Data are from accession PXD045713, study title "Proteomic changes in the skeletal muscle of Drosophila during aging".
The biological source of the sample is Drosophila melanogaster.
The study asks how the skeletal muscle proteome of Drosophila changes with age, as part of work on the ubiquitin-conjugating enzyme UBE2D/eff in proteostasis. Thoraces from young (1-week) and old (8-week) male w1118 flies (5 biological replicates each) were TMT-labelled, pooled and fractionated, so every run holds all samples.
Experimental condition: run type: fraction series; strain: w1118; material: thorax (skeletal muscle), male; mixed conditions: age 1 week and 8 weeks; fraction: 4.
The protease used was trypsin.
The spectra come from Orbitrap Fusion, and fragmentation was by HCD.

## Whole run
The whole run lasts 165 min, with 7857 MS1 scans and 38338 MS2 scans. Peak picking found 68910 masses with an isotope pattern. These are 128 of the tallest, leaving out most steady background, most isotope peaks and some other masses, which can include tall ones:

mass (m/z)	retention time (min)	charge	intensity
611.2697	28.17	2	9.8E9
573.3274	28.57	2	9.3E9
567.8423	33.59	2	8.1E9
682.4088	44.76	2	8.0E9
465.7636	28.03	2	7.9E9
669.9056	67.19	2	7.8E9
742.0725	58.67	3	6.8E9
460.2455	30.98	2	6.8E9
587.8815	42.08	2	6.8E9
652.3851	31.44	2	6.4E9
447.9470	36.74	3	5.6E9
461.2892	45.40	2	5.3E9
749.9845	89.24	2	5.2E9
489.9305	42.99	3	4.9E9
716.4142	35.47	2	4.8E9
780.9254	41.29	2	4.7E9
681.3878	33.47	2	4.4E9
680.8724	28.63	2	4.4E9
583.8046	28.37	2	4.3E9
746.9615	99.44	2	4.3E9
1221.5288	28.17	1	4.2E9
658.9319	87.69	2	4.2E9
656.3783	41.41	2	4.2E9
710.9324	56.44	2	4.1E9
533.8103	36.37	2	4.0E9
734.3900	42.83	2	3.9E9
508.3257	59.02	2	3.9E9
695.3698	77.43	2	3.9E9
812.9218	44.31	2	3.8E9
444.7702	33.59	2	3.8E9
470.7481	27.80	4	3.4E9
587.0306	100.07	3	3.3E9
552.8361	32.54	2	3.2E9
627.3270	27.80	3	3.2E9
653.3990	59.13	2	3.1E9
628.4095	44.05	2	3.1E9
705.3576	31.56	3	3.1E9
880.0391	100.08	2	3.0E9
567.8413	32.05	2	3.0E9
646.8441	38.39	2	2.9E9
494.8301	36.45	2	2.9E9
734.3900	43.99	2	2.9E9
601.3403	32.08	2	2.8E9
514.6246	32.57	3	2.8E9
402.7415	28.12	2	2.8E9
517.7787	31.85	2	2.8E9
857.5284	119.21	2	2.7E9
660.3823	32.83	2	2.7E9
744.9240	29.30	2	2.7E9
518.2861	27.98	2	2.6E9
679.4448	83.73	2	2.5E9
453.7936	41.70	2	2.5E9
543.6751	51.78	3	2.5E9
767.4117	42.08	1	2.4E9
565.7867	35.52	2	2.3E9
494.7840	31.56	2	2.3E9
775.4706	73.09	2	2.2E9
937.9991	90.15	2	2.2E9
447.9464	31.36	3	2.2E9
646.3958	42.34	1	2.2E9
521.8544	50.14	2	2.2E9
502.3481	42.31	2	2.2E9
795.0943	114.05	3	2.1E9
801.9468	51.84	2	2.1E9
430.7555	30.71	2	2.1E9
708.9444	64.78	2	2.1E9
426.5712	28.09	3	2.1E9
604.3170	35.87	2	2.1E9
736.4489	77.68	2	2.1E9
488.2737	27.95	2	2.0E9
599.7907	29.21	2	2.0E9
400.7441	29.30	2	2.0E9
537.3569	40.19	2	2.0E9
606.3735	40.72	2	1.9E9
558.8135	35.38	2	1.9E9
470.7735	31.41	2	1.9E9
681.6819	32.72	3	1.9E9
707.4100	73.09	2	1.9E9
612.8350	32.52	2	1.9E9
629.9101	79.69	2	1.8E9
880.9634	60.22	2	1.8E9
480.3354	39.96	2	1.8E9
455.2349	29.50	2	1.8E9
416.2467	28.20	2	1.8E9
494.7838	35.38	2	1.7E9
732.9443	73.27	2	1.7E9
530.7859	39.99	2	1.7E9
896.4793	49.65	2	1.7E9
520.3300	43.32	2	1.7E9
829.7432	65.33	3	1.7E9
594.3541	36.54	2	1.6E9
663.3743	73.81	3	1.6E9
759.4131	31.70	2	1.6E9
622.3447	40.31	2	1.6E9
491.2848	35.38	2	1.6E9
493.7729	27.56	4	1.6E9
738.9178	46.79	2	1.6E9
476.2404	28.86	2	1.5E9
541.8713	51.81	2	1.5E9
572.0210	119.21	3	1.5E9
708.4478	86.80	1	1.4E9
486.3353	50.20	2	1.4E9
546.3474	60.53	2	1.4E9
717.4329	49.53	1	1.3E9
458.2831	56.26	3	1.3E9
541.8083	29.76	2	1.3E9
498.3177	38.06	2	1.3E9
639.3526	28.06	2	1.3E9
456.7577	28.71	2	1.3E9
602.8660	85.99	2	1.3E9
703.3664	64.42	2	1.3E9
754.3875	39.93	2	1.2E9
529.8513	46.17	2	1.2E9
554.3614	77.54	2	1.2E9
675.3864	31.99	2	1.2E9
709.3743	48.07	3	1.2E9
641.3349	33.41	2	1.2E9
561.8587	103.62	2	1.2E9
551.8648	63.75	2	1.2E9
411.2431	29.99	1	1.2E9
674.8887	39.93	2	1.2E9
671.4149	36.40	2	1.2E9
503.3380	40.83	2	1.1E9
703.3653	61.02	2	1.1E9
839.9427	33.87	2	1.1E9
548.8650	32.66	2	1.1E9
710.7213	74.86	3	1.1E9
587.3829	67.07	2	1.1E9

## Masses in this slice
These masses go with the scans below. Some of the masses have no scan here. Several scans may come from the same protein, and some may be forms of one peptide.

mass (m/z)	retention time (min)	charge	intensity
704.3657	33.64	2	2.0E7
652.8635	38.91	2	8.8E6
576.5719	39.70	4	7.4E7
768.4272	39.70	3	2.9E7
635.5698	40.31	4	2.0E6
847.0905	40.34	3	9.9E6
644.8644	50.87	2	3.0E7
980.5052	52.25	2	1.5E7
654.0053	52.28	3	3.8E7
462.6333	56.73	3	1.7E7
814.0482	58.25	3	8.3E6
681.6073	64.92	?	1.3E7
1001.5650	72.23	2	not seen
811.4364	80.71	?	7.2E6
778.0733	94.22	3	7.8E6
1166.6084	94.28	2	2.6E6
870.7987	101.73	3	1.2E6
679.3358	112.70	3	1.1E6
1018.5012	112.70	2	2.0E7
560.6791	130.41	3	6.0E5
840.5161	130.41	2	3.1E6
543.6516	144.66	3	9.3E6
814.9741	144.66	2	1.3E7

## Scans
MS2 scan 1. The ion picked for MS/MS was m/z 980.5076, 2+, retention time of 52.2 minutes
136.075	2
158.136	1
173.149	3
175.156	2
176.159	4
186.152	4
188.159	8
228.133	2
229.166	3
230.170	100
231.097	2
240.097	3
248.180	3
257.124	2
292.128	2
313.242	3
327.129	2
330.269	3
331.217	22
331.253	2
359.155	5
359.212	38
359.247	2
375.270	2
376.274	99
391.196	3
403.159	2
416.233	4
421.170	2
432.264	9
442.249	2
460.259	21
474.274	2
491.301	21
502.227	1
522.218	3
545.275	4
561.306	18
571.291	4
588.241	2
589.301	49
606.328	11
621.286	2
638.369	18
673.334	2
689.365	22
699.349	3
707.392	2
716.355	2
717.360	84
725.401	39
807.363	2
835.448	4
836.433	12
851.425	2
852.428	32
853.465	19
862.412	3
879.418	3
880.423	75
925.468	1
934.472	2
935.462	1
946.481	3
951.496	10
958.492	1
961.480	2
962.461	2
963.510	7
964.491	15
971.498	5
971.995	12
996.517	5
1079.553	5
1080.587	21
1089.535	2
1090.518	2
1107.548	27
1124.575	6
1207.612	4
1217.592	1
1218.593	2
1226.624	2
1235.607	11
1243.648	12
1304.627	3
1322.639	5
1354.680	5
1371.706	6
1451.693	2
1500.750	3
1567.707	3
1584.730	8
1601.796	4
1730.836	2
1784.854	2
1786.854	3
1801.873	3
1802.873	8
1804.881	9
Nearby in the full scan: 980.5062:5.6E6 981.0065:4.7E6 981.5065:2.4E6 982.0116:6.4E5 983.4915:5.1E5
Matched peaks: y1 +K[TMT6plex] 376.274, y2 +D 491.301, y3 +F 638.369, y4 +S 725.401, y5 +Q 853.465, y7 +VQ 1080.587, y8 +Y 1243.648, y9 +Q 1371.706, y10 +E 1500.750, y11 +T 1601.796, b1 +[TMT6plex]-E 359.212, b2 +T 460.259, b3 +E 589.301, b4 +Q 717.360, b5 +Y 880.423, b7 +VQ 1107.548, b8 +Q 1235.607, b9 +S 1322.639, b11 +FD 1584.730, y1-NH3 359.247, y2-NH3 474.274, y4-H2O 707.392, y5-H2O 835.448, y5-NH3 836.433, y6-H2O 963.510, y6-NH3 964.491, y8-NH3 1226.624, y9-NH3 1354.680, b2-H2O 442.249, b3-H2O 571.291, b4-H2O 699.349, b5-H2O 862.412, b6-H2O 961.480, b6-NH3 962.461, b7-H2O 1089.535, b7-NH3 1090.518, b8-H2O 1217.592, b9-H2O 1304.627, b10-H2O 1451.693, b11-NH3 1567.707, a1 331.217, a2 432.264, a3 561.306, a4 689.365, a5 852.428, a7 1079.553, a8 1207.612, parent-H2O^2 971.498, parent-NH3^2 971.995, VQ internal 228.133, TE internal 231.097, QQ internal 257.124, QY internal 292.128, TEQ internal 359.155, QYV internal 391.196, EQY-H2O internal 403.159, EQY internal 421.170, TEQY internal 522.218, immonium Y 136.075, cleaved tag 230.170, b8-H2O 13C 1218.593
Leading candidate: [TMT6plex]-ETEQYVQQSFDK[TMT6plex] 0.99
From: Stretchin-Mlck, isoform U (Strn-Mlck, A0A0B4KG35)

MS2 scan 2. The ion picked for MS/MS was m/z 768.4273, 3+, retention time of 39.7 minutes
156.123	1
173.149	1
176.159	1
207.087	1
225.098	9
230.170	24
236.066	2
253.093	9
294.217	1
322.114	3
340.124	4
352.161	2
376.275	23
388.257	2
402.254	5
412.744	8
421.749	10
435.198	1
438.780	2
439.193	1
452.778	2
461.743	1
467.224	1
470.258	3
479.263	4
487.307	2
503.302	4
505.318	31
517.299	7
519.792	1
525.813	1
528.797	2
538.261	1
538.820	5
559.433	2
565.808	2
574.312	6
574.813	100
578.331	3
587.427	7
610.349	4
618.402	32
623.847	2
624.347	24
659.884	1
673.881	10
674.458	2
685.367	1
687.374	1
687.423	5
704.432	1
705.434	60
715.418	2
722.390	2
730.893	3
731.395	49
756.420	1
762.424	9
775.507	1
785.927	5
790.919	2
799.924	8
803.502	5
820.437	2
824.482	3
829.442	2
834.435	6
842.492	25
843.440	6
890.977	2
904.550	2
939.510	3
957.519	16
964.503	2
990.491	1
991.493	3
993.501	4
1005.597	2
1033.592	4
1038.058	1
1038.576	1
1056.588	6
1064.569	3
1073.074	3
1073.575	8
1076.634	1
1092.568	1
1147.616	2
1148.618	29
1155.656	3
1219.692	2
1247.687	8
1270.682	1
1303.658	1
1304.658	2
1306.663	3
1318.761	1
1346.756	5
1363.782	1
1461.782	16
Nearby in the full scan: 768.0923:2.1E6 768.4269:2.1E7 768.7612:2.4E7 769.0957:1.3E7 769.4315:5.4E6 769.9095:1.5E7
Matched peaks: y1 +K[TMT6plex] 376.275, y2 +E 505.318, y3 +I 618.402, y4 +S 705.434, y5 +H 842.492, y5^2 421.749, y6 +D 957.519, y6^2 479.263, y7 +V 1056.588, y7^2 528.797, y8 +V 1155.656, y8^2 578.331, y9 +D 1270.682, b1 +[TMT6plex]-K[TMT6plex] 587.427, b1^2 294.217, b2 +S 674.458, b3 +E 803.502, b3^2 402.254, b4 +T 904.550, b4^2 452.778, b5 +E 1033.592, b5^2 517.299, b6 +D 1148.618, b6^2 574.813, b7 +V 1247.687, b7^2 624.347, b8 +V 1346.756, b8^2 673.881, b9 +D 1461.782, b9^2 731.395, b10^2 +H 799.924, b11^2 +S 843.440, b13^2 +IE 964.503, y2-H2O 487.307, y4-H2O 687.423, y5-H2O 824.482, y5-H2O^2 412.744, y6-H2O 939.510, y6-H2O^2 470.258, y7-H2O 1038.576, y7-H2O^2 519.792, b6-H2O^2 565.808, b9-H2O^2 722.390, b10-H2O^2 790.919, b11-H2O^2 834.435, b12-H2O^2 890.977, a1 559.433, a3 775.507, a5 1005.597, a7 1219.692, a8 1318.761, parent-H2O^3 762.424, HS-H2O internal 207.087, HS internal 225.098, DH internal 253.093, DHS-H2O internal 322.114, DHS internal 340.124, VDH internal 352.161, VDHS internal 439.193, HSIE internal 467.224, cleaved tag 230.170
Leading candidate: [TMT6plex]-K[TMT6plex]SETEDVVDHSIEK[TMT6plex] 0.99
From: Stretchin-Mlck, isoform U (Strn-Mlck, A0A0B4KG35)

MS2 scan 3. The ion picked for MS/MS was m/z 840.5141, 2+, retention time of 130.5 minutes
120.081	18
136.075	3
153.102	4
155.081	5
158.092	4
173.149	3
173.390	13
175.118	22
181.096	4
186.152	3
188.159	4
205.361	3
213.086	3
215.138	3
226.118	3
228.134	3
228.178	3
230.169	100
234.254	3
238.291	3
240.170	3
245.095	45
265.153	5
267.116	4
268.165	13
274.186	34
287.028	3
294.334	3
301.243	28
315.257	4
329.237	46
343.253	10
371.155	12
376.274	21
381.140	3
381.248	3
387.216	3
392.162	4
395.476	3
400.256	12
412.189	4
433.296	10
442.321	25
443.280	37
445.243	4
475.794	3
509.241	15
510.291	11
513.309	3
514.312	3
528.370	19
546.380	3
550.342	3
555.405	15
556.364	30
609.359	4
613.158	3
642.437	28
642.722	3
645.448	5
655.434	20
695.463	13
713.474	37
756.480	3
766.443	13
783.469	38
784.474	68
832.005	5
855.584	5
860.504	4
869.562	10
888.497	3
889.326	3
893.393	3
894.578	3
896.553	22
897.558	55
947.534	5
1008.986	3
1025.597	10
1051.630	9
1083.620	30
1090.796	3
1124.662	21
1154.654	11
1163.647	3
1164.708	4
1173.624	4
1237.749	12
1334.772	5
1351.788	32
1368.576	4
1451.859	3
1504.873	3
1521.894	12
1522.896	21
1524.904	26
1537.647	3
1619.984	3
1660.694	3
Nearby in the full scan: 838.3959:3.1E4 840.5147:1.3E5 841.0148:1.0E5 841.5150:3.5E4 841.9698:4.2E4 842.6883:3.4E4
Matched peaks: y1 +R 175.118, y2 +V 274.186, y7 783.469, y8 +I 896.553, y9 +E 1025.597, y10 +V 1124.662, y11 +I 1237.749, y12 +N 1351.788, b1 +[TMT6plex]-V 329.237, b2 +N 443.280, b3 +I 556.364, b4 +V 655.434, b5 +E 784.474, b6 +I 897.558, b8 +PG 1051.630, b9 +I 1164.708, y1-NH3 158.092, y7-NH3 766.443, y12-NH3 1334.772, a1 301.243, a3 528.370, a5 756.480, a6 869.562, parent-NH3^2 832.005, PG internal 155.081, NI internal 228.134, IPG internal 268.165, IPGI internal 381.248, PGILE internal 510.291, PGILEV internal 609.359, cleaved tag 230.169
Leading candidate: [TMT6plex]-VNIVEIPGILEVR 0.99
From: RE20510p (tmn, Q8I0D4)

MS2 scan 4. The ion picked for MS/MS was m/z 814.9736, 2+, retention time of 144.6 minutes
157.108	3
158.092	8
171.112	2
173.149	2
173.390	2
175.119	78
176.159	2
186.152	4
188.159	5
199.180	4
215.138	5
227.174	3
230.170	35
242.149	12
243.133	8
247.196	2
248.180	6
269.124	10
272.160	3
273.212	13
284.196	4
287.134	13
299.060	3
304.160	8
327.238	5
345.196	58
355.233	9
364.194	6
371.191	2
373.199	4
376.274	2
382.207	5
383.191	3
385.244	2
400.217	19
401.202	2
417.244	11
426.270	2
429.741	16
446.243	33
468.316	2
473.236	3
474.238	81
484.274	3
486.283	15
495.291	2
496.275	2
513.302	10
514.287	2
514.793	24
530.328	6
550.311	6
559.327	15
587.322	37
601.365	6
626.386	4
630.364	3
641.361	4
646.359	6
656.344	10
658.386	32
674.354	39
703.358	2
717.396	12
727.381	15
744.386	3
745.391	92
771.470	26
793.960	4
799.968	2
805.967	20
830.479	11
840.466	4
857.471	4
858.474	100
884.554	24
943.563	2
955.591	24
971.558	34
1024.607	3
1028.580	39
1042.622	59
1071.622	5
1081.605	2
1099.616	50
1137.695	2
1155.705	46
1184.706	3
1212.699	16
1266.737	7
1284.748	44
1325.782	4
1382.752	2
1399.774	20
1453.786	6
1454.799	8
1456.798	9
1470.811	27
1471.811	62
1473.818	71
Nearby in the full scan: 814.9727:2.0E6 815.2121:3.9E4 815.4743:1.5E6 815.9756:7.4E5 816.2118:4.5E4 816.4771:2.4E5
Matched peaks: y1 +R 175.119, y2 +E 304.160, y3 +L 417.244, y4 +I 530.328, y5 +A 601.365, y6 +G 658.386, y7 +I 771.470, y8 +L 884.554, y9 +A 955.591, y10 +S 1042.622, y11 +L 1155.705, y12 +E 1284.748, b1 +[TMT6plex]-D 345.196, b2 +E 474.238, b3 +L 587.322, b4 +S 674.354, b5 +A 745.391, b6 +L 858.474, b7 +I 971.558, b8 +G 1028.580, b9 +A 1099.616, b10 +I 1212.699, b11 +L 1325.782, y1-H2O 157.108, y1-NH3 158.092, y2-NH3 287.134, y3-NH3 400.217, y4-NH3 513.302, y6-NH3 641.361, y10-H2O 1024.607, y11-H2O 1137.695, y12-H2O 1266.737, b4-H2O 656.344, b5-H2O 727.381, b6-H2O 840.466, b9-H2O 1081.605, a2 446.243, a3 559.327, a4 646.359, a5 717.396, a6 830.479, a7 943.563, a9 1071.622, a10 1184.706, parent-H2O^2 805.967, IG internal 171.112, LI-CO internal 199.180, EL-CO internal 215.138, LI internal 227.174, IGA internal 242.149, EL internal 243.133, LSA internal 272.160, LIG internal 284.196, ALIG internal 355.233, LSAL internal 385.244, ELSA internal 401.202, cleaved tag 230.170
Leading candidate: [TMT6plex]-DELSALIGAILER 0.99
From: Stretchin-Mlck, isoform U (Strn-Mlck, A0A0B4KG35)

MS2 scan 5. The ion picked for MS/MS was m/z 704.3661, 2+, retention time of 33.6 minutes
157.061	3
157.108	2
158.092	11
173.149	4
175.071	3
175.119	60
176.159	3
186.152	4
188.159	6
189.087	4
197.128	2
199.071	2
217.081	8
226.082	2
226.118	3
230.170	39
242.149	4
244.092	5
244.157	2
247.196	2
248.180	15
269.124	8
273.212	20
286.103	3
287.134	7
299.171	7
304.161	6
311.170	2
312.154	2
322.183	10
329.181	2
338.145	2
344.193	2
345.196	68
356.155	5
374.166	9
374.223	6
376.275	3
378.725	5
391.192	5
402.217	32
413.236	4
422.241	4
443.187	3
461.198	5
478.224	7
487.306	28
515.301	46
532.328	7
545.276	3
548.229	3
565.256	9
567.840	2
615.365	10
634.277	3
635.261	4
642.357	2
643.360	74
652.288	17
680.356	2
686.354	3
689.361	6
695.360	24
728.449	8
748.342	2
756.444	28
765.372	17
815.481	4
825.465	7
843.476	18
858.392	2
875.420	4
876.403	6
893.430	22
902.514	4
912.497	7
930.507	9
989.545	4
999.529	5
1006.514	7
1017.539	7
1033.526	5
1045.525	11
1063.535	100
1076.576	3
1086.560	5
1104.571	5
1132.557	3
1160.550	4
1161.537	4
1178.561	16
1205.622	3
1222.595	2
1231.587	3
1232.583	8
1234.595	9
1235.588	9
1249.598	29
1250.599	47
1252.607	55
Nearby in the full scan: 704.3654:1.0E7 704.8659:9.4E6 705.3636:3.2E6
Matched peaks: y1 +R 175.119, y2 +E 304.161, y3 +S 391.192, y4 +S 478.224, y5 +S 565.256, y6 +S 652.288, y7 +L 765.372, y8 +Q 893.430, y9 +I 1006.514, y10 +G 1063.535, b1 +[TMT6plex]-D 345.196, b2 +G 402.217, b3 +I 515.301, b4 +Q 643.360, b5 +L 756.444, b6 +S 843.476, b7 +S 930.507, b8 +S 1017.539, b9 +S 1104.571, y1-H2O 157.108, y1-NH3 158.092, y2-NH3 287.134, y3-NH3 374.166, y4-NH3 461.198, y5-NH3 548.229, y6-H2O 634.277, y6-NH3 635.261, y7-NH3 748.342, y8-H2O 875.420, y8-NH3 876.403, y10-H2O 1045.525, b6-H2O 825.465, b7-H2O 912.497, b8-H2O 999.529, b9-H2O 1086.560, a2 374.223, a3 487.306, a4 615.365, a5 728.449, a6 815.481, a7 902.514, a8 989.545, a9 1076.576, parent-H2O^2 695.360, SS-H2O internal 157.061, SS internal 175.071, SE-CO internal 189.087, SE-H2O internal 199.071, SE internal 217.081, IQ internal 242.149, GIQ internal 299.171, QLS-H2O internal 311.170, QLS internal 329.181, cleaved tag 230.170
Leading candidate: [TMT6plex]-DGIQLSSSSER 0.99
From: Stretchin-Mlck, isoform U (Strn-Mlck, A0A0B4KG35)

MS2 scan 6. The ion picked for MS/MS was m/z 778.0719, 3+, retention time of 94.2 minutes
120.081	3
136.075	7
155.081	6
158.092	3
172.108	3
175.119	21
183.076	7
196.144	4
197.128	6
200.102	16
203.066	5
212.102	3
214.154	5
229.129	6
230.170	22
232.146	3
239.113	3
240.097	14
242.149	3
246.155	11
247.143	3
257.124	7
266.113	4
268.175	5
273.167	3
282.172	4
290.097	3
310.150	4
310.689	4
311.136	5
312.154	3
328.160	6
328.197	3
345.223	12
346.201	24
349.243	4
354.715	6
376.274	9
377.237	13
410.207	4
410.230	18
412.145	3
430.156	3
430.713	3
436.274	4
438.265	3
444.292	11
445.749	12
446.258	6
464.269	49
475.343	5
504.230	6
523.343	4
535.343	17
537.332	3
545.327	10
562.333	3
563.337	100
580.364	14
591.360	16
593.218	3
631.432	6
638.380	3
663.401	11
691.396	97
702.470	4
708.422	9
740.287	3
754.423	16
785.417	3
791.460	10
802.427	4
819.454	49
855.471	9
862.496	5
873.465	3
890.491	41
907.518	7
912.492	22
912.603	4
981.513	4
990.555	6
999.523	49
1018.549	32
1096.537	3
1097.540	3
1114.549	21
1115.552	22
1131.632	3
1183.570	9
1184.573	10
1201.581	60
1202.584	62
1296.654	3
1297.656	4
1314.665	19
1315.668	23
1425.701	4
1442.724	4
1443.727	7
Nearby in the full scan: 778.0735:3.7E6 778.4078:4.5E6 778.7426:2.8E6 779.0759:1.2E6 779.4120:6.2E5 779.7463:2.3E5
Matched peaks: y1 +R 175.119, y2 +A 246.155, y3 +V 345.223, y4 +V 444.292, y5 +F 591.360, y6 +Y 754.423, y7 +T 855.471, y8 +G 912.492, y9 +S 999.523, y10 +D 1114.549, y11 +S 1201.581, y12 +I 1314.665, y13 +Q 1442.724, b1 +[TMT6plex]-F 377.237, b2 +S 464.269, b3 +V 563.337, b4 +Q 691.396, b5 +Q 819.454, b6 +A 890.491, b7 +Q 1018.549, b8 +I 1131.632, y1-NH3 158.092, y2-NH3 229.129, y3-NH3 328.197, y9-H2O 981.513, y10-H2O 1096.537, y11-H2O 1183.570, y12-H2O 1296.654, y13-NH3 1425.701, b2-H2O 446.258, b3-H2O 545.327, b5-NH3 802.427, b6-NH3 873.465, a1 349.243, a2 436.274, a3 535.343, a4 663.401, a5 791.460, a6 862.496, a7 990.555, QA-CO internal 172.108, QA internal 200.102, SD internal 203.066, QI-CO internal 214.154, QI internal 242.149, FV internal 247.143, QQ internal 257.124, SDS internal 290.097, YF internal 311.136, QQA internal 328.160, YFV internal 410.207, immonium F 120.081, immonium Y 136.075, cleaved tag 230.170, y10-H2O 13C 1097.540, y10 13C 1115.552, y11-H2O 13C 1184.573, y11 13C 1202.584, y12-H2O 13C 1297.656, y12 13C 1315.668, y13 13C 1443.727
Leading candidate: [TMT6plex]-FSVQQAQISDSGTYFVVAR 0.99
From: Stretchin-Mlck, isoform U (Strn-Mlck, A0A0B4KG35)

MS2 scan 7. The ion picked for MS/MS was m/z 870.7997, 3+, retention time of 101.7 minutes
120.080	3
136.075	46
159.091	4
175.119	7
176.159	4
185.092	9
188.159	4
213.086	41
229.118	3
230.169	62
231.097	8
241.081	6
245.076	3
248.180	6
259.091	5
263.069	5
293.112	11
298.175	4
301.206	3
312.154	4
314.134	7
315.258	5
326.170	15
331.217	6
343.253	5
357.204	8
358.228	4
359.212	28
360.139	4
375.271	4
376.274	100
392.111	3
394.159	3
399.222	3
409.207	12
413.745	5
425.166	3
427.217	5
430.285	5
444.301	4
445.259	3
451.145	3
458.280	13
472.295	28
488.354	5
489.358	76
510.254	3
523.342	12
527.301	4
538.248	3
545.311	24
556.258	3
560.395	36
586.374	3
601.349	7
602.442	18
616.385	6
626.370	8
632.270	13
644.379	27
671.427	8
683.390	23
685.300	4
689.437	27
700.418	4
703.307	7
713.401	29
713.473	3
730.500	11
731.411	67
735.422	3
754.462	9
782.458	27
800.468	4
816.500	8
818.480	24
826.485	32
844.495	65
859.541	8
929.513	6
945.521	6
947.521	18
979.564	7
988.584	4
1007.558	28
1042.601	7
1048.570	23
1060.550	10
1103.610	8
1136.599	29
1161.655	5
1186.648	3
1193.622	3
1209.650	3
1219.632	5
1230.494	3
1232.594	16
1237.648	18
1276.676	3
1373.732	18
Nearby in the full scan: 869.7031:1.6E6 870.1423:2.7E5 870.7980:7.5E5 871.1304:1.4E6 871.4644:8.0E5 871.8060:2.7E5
Matched peaks: y1 +K[TMT6plex] 376.274, y2 +L 489.358, y3 +A 560.395, y4 +E 689.437, y5 +E 818.480, y6 +E 947.521, y7 +T 1048.570, y8 +L 1161.655, y9 +D 1276.676, y10 +P 1373.732, b1 +[TMT6plex]-E 359.212, b2 +V 458.280, b3 +S 545.311, b4 +V 644.379, b5 +S 731.411, b6 +L 844.495, b7 +Y 1007.558, b8 +E 1136.599, b9 +T 1237.648, y4-H2O 671.427, y5-H2O 800.468, y6-H2O 929.513, b3-H2O 527.301, b4-H2O 626.370, b5-H2O 713.401, b6-H2O 826.485, b9-H2O 1219.632, a1 331.217, a2 430.285, a4 616.385, a6 816.500, a7 979.564, a9 1209.650, PD-CO internal 185.092, PD internal 213.086, DL internal 229.118, ET internal 231.097, EE-H2O internal 241.081, EE internal 259.091, YE internal 293.112, TPD internal 314.134, PDL internal 326.170, TEE internal 360.139, YET internal 394.159, TPDL internal 427.217, PDLTE internal 556.258, PDLTEE internal 685.300, immonium Y 136.075, cleaved tag 230.169
Leading candidate: [TMT6plex]-EVSVSLYETPDLTEEEALK[TMT6plex] 0.99
From: Stretchin-Mlck, isoform U (Strn-Mlck, A0A0B4KG35)

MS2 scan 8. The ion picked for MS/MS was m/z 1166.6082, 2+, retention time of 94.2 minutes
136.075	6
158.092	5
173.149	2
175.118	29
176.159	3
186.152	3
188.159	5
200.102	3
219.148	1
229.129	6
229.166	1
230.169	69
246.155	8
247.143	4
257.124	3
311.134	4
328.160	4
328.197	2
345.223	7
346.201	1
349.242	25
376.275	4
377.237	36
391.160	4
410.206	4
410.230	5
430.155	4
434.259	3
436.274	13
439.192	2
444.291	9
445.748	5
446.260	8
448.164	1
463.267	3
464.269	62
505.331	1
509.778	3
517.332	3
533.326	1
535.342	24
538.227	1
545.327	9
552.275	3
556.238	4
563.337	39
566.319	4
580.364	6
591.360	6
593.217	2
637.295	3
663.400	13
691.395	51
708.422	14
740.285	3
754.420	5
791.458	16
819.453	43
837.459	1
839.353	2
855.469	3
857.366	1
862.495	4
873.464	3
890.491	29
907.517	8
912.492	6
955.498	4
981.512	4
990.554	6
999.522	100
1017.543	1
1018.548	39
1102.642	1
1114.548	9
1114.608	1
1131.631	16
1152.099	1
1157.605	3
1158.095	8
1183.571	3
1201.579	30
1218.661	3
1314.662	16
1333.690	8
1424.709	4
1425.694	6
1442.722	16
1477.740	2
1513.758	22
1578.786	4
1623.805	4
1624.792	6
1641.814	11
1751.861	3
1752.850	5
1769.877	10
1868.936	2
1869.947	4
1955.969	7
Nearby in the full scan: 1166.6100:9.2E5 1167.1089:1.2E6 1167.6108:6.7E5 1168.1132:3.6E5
Same neutral mass as scan 6, in a different charge state and at about the same time. Recurring here: that scan's y6, y7, y8, y9, y10, y11, y12 and y13.
Matched peaks: y1 +R 175.118, y2 +A 246.155, y3 +V 345.223, y4 +V 444.291, y5 +F 591.360, y6 +Y 754.420, y7 +T 855.469, y8 +G 912.492, y9 +S 999.522, y10 +D 1114.548, y11 +S 1201.579, y12 +I 1314.662, y13 +Q 1442.722, y14 +A 1513.758, y15 +Q 1641.814, y16 +Q 1769.877, y17 +V 1868.936, y18 +S 1955.969, b1 +[TMT6plex]-F 377.237, b2 +S 464.269, b3 +V 563.337, b4 +Q 691.395, b5 +Q 819.453, b6 +A 890.491, b7 +Q 1018.548, b8 +I 1131.631, b9 +S 1218.661, b10 +D 1333.690, b12 +SG 1477.740, b13 +T 1578.786, y1-NH3 158.092, y2-NH3 229.129, y3-NH3 328.197, y7-H2O 837.459, y9-H2O 981.512, y11-H2O 1183.571, y13-H2O 1424.709, y13-NH3 1425.694, y15-H2O 1623.805, y15-NH3 1624.792, y16-H2O 1751.861, y16-NH3 1752.850, b2-H2O 446.260, b3-H2O 545.327, b6-NH3 873.464, b8-NH3 1114.608, a1 349.242, a2 436.274, a3 535.342, a4 663.400, a5 791.458, a6 862.495, a7 990.554, parent-H2O^2 1157.605, parent-NH3^2 1158.095, QA internal 200.102, FV-CO internal 219.148, FV internal 247.143, QQ internal 257.124, QQA internal 328.160, YFV internal 410.206, immonium Y 136.075, cleaved tag 230.169
Leading candidate: [TMT6plex]-FSVQQAQISDSGTYFVVAR 0.99
From: Stretchin-Mlck, isoform U (Strn-Mlck, A0A0B4KG35)

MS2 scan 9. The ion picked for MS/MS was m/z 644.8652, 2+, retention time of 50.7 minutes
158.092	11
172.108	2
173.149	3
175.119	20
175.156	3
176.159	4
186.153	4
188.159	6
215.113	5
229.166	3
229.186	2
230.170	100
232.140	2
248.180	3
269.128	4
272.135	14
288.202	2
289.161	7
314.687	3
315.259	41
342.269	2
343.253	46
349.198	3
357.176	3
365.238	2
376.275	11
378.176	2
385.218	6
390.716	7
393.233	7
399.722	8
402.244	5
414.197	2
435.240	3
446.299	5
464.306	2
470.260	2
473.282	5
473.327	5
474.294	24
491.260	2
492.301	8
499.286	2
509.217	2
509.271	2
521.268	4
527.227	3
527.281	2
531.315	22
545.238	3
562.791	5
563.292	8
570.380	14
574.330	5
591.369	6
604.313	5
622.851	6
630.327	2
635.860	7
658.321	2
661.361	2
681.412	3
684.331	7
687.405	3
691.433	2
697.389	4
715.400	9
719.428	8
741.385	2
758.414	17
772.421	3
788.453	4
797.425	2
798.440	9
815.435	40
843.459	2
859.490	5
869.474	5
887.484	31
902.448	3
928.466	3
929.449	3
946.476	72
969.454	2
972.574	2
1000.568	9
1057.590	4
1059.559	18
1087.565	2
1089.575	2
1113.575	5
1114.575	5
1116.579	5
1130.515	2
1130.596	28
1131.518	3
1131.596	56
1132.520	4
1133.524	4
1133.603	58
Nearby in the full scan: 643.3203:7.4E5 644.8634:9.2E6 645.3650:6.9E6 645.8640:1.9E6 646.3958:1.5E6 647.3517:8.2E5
Matched peaks: y1 +R 175.119, y2 +G 232.140, y3 +G 289.161, y4 +I 402.244, y5 +A 473.282, y6 +T 574.330, y7 +S 661.361, y8 +P 758.414, y9 +G 815.435, y10 +M 946.476, b1 +[TMT6plex]-I 343.253, b2 +M 474.294, b3 +G 531.315, b5 +PS 715.400, b7 +TA 887.484, b8 +I 1000.568, b9 +G 1057.590, y1-NH3 158.092, y2-NH3 215.113, y3-NH3 272.135, y4-NH3 385.218, y8-NH3 741.385, y9-H2O 797.425, y10-H2O 928.466, y10-NH3 929.449, b5-H2O 697.389, b6-H2O 798.440, b7-H2O 869.474, a1 315.259, a2 446.299, a5 687.405, a7 859.490, a8 972.574, parent-H2O^2 635.860, PSTA internal 357.176, PSTAI internal 470.260, PSTAIG internal 527.281, cleaved tag 230.170
Leading candidate: [TMT6plex]-IMGPSTAIGGR 0.99
From: Stretchin-Mlck, isoform U (Strn-Mlck, A0A0B4KG35)

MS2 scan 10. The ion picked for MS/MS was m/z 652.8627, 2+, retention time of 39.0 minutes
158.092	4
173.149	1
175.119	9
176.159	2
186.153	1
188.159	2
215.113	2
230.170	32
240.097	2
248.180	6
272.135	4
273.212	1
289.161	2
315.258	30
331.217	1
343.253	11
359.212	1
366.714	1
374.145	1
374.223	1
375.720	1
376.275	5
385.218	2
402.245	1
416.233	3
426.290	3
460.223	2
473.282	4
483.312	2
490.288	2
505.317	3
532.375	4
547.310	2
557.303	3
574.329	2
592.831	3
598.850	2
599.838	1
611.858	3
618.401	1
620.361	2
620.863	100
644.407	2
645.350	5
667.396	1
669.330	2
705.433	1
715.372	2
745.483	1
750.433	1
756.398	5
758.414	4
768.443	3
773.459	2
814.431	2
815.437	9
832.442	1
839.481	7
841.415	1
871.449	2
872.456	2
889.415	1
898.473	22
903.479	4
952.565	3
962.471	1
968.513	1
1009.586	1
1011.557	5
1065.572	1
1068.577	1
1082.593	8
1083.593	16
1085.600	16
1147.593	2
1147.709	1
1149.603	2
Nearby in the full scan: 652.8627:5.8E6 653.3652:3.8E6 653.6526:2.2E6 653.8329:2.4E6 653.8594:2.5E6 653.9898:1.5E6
Against scan 9, the neutral mass is about 16.00 Da heavier. The peaks in common include scan 9's b1, y1, y3, y4, y5, y6, y8 and y9. Shifted by that mass: scan 9's b2 to 490.288, b3 to 547.310, b7 to 903.479, y10 to 962.471.
Matched peaks: y1 +R 175.119, y3 +GG 289.161, y4 +I 402.245, y5 +A 473.282, y6 +T 574.329, y8 +PS 758.414, y9 +G 815.437, y10 +M[Oxidation] 962.471, b1 +[TMT6plex]-I 343.253, b2 +M[Oxidation] 490.288, b3 +G 547.310, b6 +PST 832.442, b7 +A 903.479, y1-NH3 158.092, y2-NH3 215.113, y3-NH3 272.135, y4-NH3 385.218, y6-NH3 557.303, y10-CH4SO 898.473, b2-CH4SO 426.290, b3-CH4SO 483.312, b5-CH4SO 667.396, b6-CH4SO 768.443, b6-H2O 814.431, b7-CH4SO 839.481, b8-CH4SO 952.565, b9-CH4SO 1009.586, a1 315.258, parent-CH4SO^2 620.863, cleaved tag 230.170
Leading candidate: [TMT6plex]-IM[Oxidation]GPSTAIGGR 0.99
From: Stretchin-Mlck, isoform U (Strn-Mlck, A0A0B4KG35)

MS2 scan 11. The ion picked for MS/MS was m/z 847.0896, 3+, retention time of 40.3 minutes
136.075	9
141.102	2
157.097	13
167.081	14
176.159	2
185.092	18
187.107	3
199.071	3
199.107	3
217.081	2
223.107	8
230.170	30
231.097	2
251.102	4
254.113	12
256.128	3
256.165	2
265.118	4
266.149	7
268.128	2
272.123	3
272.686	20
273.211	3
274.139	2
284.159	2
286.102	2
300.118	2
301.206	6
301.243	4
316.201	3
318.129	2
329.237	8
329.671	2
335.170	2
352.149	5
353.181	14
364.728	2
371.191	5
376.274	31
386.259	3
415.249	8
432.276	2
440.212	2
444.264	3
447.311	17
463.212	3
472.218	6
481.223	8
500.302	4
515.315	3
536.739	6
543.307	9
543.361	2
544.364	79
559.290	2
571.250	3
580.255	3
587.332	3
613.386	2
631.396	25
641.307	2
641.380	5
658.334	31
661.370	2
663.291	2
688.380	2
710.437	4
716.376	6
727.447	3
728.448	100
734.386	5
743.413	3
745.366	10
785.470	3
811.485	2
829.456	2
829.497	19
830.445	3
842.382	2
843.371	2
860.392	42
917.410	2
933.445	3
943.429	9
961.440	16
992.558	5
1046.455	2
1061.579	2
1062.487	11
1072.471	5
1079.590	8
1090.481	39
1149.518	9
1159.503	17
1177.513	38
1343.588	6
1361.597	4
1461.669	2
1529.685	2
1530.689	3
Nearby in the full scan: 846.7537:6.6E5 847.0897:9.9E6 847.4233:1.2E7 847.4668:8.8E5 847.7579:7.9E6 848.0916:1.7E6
Matched peaks: y1 +K[TMT6plex] 376.274, y2 +A 447.311, y3 +P 544.364, y3^2 272.686, y4 +S 631.396, y4^2 316.201, y5 +P 728.448, y5^2 364.728, y6 +T 829.497, y7 +Y 992.558, y8 +S 1079.590, b1 +[TMT6plex]-A 301.206, b2 +N 415.249, b3 +Q 543.307, b4 +D 658.334, b5 +S 745.366, b6 +D 860.392, b7 +T 961.440, b8 +E 1090.481, b9 +S 1177.513, b11 +PS 1361.597, y4-H2O 613.386, y5-H2O 710.437, y6-H2O 811.485, y8-H2O 1061.579, b4-NH3 641.307, b6-H2O 842.382, b6-NH3 843.371, b7-H2O 943.429, b8-H2O 1072.471, b9-H2O 1159.503, b11-H2O 1343.588, b13-H2O 1529.685, a1 273.211, a3 515.315, a7 933.445, a8 1062.487, a9 1149.518, SP-CO internal 157.097, SP-H2O internal 167.081, SP internal 185.092, SV internal 187.107, DT-H2O internal 199.071, TP internal 199.107, DT internal 217.081, SY-CO internal 223.107, TE internal 231.097, SY internal 251.102, SPS-H2O internal 254.113, SPA internal 256.128, YT internal 265.118, PSV-H2O internal 266.149, SPS internal 272.123, SVS internal 274.139, PSV internal 284.159, TES-H2O internal 300.118, TES internal 318.129, SYT internal 352.149, PSPA internal 353.181, SPSV internal 371.191, immonium Y 136.075, cleaved tag 230.170, b13-H2O 13C 1530.689
Leading candidate: [TMT6plex]-ANQDSDTESPSVSYTPSPAK[TMT6plex] 0.99
From: Reticulon-like protein (Rtnl1, E1JHT6)

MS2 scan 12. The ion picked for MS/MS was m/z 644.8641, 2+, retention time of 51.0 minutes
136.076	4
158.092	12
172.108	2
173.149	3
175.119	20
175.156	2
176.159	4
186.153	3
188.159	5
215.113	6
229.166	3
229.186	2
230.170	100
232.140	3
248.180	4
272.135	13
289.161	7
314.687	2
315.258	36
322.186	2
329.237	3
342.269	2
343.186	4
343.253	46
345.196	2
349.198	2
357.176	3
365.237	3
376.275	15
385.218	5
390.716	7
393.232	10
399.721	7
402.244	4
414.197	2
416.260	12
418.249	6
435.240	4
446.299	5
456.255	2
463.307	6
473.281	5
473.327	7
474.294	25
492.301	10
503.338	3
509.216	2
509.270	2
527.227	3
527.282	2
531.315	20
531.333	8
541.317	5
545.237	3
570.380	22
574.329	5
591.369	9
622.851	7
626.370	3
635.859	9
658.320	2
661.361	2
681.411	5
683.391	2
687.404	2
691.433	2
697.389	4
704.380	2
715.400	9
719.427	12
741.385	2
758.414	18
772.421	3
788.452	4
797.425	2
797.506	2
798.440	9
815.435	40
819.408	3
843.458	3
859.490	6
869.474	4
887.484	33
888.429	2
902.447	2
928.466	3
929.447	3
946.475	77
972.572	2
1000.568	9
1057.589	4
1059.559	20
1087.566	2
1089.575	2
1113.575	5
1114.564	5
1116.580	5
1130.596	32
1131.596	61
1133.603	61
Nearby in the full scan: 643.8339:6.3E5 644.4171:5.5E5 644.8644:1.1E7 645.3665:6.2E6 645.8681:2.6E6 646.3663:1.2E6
Same precursor as scan 9 and at about the same time. Shared peaks include scan 9's y3, y4, y5, y6, y7, y8, y9 and y10.
Matched peaks: y1 +R 175.119, y2 +G 232.140, y3 +G 289.161, y4 +I 402.244, y5 +A 473.281, y6 +T 574.329, y7 +S 661.361, y8 +P 758.414, y9 +G 815.435, y10 +M 946.475, b1 +[TMT6plex]-I 343.253, b2 +M 474.294, b3 +G 531.315, b5 +PS 715.400, b7 +TA 887.484, b8 +I 1000.568, b9 +G 1057.589, y1-NH3 158.092, y2-NH3 215.113, y3-NH3 272.135, y4-NH3 385.218, y5-NH3 456.255, y8-NH3 741.385, y9-H2O 797.425, y10-H2O 928.466, y10-NH3 929.447, b5-H2O 697.389, b6-H2O 798.440, b7-H2O 869.474, a1 315.258, a2 446.299, a5 687.404, a7 859.490, a8 972.572, parent-H2O^2 635.859, PSTA internal 357.176, PSTAIG internal 527.282, cleaved tag 230.170
Leading candidate: [TMT6plex]-IMGPSTAIGGR 0.99
From: Stretchin-Mlck, isoform U (Strn-Mlck, A0A0B4KG35)

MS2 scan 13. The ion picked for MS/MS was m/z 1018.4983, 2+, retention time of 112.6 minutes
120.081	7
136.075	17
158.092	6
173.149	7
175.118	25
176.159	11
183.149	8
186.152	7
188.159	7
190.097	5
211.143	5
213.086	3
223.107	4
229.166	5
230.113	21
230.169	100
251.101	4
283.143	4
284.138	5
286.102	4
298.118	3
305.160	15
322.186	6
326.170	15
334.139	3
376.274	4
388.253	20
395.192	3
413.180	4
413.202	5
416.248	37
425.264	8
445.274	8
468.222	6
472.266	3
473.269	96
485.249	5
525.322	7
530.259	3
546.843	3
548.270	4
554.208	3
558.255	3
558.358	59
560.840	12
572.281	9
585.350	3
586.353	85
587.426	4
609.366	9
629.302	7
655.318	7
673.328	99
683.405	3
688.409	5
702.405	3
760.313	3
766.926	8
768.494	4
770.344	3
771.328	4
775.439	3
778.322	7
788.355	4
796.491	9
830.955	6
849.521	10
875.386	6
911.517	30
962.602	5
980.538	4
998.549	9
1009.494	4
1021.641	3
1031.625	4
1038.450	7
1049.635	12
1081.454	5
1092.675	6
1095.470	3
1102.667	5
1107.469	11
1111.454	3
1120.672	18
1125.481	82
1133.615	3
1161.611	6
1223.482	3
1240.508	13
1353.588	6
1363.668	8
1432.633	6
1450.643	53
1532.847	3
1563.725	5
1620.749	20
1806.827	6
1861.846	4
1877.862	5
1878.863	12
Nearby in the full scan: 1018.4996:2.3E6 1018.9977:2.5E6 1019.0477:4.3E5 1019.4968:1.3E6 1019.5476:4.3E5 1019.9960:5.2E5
Matched peaks: y1 +R 175.118, y2 +F 322.186, y3 +Y 485.249, y4 +S 572.281, y5 +T 673.328, y6 +D 788.355, y7 +S 875.386, y8 +Y 1038.450, y9 +S 1125.481, y10 +D 1240.508, y11 +L 1353.588, y12 +P 1450.643, y13 +L 1563.725, y14 +G 1620.749, b1 +[TMT6plex]-W 416.248, b2 +G 473.269, b3 +L 586.353, b4 +P 683.405, b5 +L 796.491, b6 +D 911.517, b7 +S 998.549, b8 +Y 1161.611, b10 +SD 1363.668, y1-NH3 158.092, y2-NH3 305.160, y3-NH3 468.222, y5-H2O 655.318, y6-H2O 770.344, y6-NH3 771.328, y9-H2O 1107.469, y10-NH3 1223.482, y12-H2O 1432.633, b7-H2O 980.538, a1 388.253, a2 445.274, a3 558.358, a5 768.494, a8 1133.615, parent-H2O^2 1009.494, LP-CO internal 183.149, LP internal 211.143, SY-CO internal 223.107, SY internal 251.101, PLD internal 326.170, PLDS internal 413.202, immonium F 120.081, immonium Y 136.075, cleaved tag 230.169
Leading candidate: [TMT6plex]-WGLPLDSYSDTSYFR 0.99
From: Stretchin-Mlck, isoform U (Strn-Mlck, A0A0B4KG35)

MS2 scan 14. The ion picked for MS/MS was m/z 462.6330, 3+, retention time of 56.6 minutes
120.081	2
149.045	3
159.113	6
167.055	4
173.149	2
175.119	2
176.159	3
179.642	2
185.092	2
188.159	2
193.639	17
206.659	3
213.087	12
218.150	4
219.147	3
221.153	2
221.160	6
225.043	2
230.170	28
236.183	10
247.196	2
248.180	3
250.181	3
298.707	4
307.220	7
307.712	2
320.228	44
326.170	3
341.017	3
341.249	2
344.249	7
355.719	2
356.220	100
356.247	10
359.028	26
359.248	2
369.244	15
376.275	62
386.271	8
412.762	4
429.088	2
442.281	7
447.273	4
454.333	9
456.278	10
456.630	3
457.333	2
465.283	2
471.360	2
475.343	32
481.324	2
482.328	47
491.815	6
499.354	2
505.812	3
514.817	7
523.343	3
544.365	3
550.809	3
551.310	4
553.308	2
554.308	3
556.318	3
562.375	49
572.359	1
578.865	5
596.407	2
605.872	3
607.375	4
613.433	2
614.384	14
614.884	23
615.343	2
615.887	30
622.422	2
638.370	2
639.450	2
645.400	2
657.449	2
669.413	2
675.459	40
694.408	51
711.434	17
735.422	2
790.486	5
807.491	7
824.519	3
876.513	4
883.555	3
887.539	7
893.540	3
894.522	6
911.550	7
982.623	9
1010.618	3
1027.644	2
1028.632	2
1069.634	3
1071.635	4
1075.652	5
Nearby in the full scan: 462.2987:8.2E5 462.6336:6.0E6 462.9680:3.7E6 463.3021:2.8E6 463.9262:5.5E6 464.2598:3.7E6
Matched peaks: y1 +K[TMT6plex] 376.275, y2 +V 475.343, y3 +S 562.375, y4 +L 675.459, y5 +D 790.486, y6 +P 887.539, b1 +[TMT6plex]-R 386.271, b1^2 193.639, b2 +L 499.354, b2^2 250.181, b3 +P 596.407, b3^2 298.707, b4 +D 711.434, b4^2 356.220, b5 +L 824.519, b5^2 412.762, b6 +S 911.550, b6^2 456.278, b7 +V 1010.618, b7^2 505.812, y1-NH3 359.248, y2-H2O 457.333, y3-H2O 544.365, y4-H2O 657.449, b2-NH3 482.328, b4-NH3 694.408, b5-NH3 807.491, b6-H2O 893.540, b6-NH3 894.522, b6-H2O^2 447.273, a2 471.360, a6 883.555, a7 982.623, parent-H2O^3 456.630, PD-CO internal 185.092, PD internal 213.087, LPD internal 326.170, cleaved tag 230.170
Leading candidate: [TMT6plex]-RLPDLSVK[TMT6plex] 0.99
From: Stretchin-Mlck, isoform U (Strn-Mlck, A0A0B4KG35)

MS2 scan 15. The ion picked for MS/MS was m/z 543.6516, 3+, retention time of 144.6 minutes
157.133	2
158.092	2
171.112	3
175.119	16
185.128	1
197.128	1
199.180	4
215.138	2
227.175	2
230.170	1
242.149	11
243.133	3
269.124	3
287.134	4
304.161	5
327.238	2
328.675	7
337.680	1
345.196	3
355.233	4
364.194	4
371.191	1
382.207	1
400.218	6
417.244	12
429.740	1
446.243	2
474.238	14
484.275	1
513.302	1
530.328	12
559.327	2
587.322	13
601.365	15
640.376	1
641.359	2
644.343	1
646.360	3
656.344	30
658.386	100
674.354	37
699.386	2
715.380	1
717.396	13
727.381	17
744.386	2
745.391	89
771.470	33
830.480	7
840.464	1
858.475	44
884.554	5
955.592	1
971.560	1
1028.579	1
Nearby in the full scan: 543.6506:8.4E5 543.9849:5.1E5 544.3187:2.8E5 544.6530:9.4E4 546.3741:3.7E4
Same neutral mass as scan 4, at another charge and at about the same time. Shared peaks include scan 4's y2, y3, y4, y5, y6, y7, y8 and y9.
Matched peaks: y1 +R 175.119, y2 +E 304.161, y3 +L 417.244, y4 +I 530.328, y5 +A 601.365, y6 +G 658.386, y7 +I 771.470, y8 +L 884.554, y9 +A 955.592, b1 +[TMT6plex]-D 345.196, b2 +E 474.238, b3 +L 587.322, b4 +S 674.354, b5 +A 745.391, b6 +L 858.475, b7 +I 971.560, b8 +G 1028.579, y1-NH3 158.092, y2-NH3 287.134, y3-NH3 400.218, y4-NH3 513.302, y6-H2O 640.376, y6-NH3 641.359, b4-H2O 656.344, b5-H2O 727.381, b6-H2O 840.464, a2 446.243, a3 559.327, a4 646.360, a5 717.396, a6 830.480, AL-CO internal 157.133, IG internal 171.112, AL internal 185.128, LI-CO internal 199.180, EL-CO internal 215.138, LI internal 227.175, IGA internal 242.149, EL internal 243.133, ALIG internal 355.233, cleaved tag 230.170
Leading candidate: [TMT6plex]-DELSALIGAILER 0.99
From: Stretchin-Mlck, isoform U (Strn-Mlck, A0A0B4KG35)

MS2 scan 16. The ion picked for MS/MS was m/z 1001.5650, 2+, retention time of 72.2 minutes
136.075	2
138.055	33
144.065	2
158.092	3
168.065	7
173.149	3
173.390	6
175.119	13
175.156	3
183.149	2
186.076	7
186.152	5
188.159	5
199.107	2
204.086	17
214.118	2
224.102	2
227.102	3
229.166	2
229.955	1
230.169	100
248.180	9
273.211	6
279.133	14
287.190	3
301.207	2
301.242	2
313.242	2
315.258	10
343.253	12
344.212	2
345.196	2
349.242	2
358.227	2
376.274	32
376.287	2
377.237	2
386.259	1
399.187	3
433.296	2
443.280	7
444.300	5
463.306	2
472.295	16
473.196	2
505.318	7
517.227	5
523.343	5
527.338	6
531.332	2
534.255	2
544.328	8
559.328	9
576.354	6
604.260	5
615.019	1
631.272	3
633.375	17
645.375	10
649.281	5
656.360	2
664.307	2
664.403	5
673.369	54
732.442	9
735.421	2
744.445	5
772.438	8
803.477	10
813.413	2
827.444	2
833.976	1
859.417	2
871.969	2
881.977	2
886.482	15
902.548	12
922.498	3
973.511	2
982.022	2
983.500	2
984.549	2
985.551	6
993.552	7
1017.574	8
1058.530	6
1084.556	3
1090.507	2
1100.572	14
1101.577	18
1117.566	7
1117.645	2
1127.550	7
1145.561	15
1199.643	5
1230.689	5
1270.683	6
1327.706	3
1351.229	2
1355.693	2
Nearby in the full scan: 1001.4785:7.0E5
Matched peaks: y1 +K[TMT6plex] 376.274, y2 +E 505.318, y3 +A 576.354, y4 +G 633.375, y5 +V 732.442, y6 +A 803.477, y7 +V 902.548, y8 +D 1017.574, y10 +NV 1230.689, b1 +[TMT6plex]-I 343.253, b2 +E 472.295, b3 +S 559.328, b4 +N 673.369, b5 +V 772.438, b6 +N 886.482, b7 +V 985.551, b8 +D 1100.572, b9 +V 1199.643, b10 +A 1270.683, a1 315.258, a2 444.300, a3 531.332, a4 645.375, a5 744.445, cleaved tag 230.169, b8 13C 1101.577
Leading candidate: [TMT6plex]-IESNVNVDVAVGAEK[TMT6plex] 0.99
From: Stretchin-Mlck, isoform U (Strn-Mlck, A0A0B4KG35)

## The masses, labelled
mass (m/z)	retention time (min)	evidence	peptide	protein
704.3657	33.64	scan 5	[TMT6plex]-DGIQLSSSSER	Strn-Mlck
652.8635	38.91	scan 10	[TMT6plex]-IM[Oxidation]GPSTAIGGR	Strn-Mlck
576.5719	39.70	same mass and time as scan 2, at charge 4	[TMT6plex]-K[TMT6plex]SETEDVVDHSIEK[TMT6plex]	Strn-Mlck
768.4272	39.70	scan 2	[TMT6plex]-K[TMT6plex]SETEDVVDHSIEK[TMT6plex]	Strn-Mlck
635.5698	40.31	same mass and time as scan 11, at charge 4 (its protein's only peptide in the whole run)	[TMT6plex]-ANQDSDTESPSVSYTPSPAK[TMT6plex]	Rtnl1 (rests on one peptide)
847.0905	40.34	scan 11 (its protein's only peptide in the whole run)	[TMT6plex]-ANQDSDTESPSVSYTPSPAK[TMT6plex]	Rtnl1 (rests on one peptide)
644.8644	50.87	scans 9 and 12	[TMT6plex]-IMGPSTAIGGR	Strn-Mlck
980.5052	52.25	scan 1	[TMT6plex]-ETEQYVQQSFDK[TMT6plex]	Strn-Mlck
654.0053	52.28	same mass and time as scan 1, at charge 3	[TMT6plex]-ETEQYVQQSFDK[TMT6plex]	Strn-Mlck
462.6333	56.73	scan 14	[TMT6plex]-RLPDLSVK[TMT6plex]	Strn-Mlck
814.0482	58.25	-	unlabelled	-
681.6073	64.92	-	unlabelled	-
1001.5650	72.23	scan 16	[TMT6plex]-IESNVNVDVAVGAEK[TMT6plex]	Strn-Mlck
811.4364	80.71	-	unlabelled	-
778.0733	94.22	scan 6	[TMT6plex]-FSVQQAQISDSGTYFVVAR	Strn-Mlck
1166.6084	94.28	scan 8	[TMT6plex]-FSVQQAQISDSGTYFVVAR	Strn-Mlck
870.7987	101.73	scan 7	[TMT6plex]-EVSVSLYETPDLTEEEALK[TMT6plex]	Strn-Mlck
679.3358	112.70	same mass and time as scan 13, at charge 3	[TMT6plex]-WGLPLDSYSDTSYFR	Strn-Mlck
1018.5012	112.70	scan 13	[TMT6plex]-WGLPLDSYSDTSYFR	Strn-Mlck
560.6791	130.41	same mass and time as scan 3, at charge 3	[TMT6plex]-VNIVEIPGILEVR	tmn
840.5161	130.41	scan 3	[TMT6plex]-VNIVEIPGILEVR	tmn
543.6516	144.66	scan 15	[TMT6plex]-DELSALIGAILER	Strn-Mlck
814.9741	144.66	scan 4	[TMT6plex]-DELSALIGAILER	Strn-Mlck

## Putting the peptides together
- Scans 1, 2, 4, 5, 6, 7, 8, 9, 10, 12, 13, 14, 15 and 16: 10 peptides of Stretchin-Mlck, isoform U (Strn-Mlck, A0A0B4KG35). These scans cover residues 142-149, 776-794, 879-890, 1422-1434, 2621-2634, 6078-6092, 6155-6173, 6201-6215, 6358-6368 and 7058-7068 of its 8255 residues.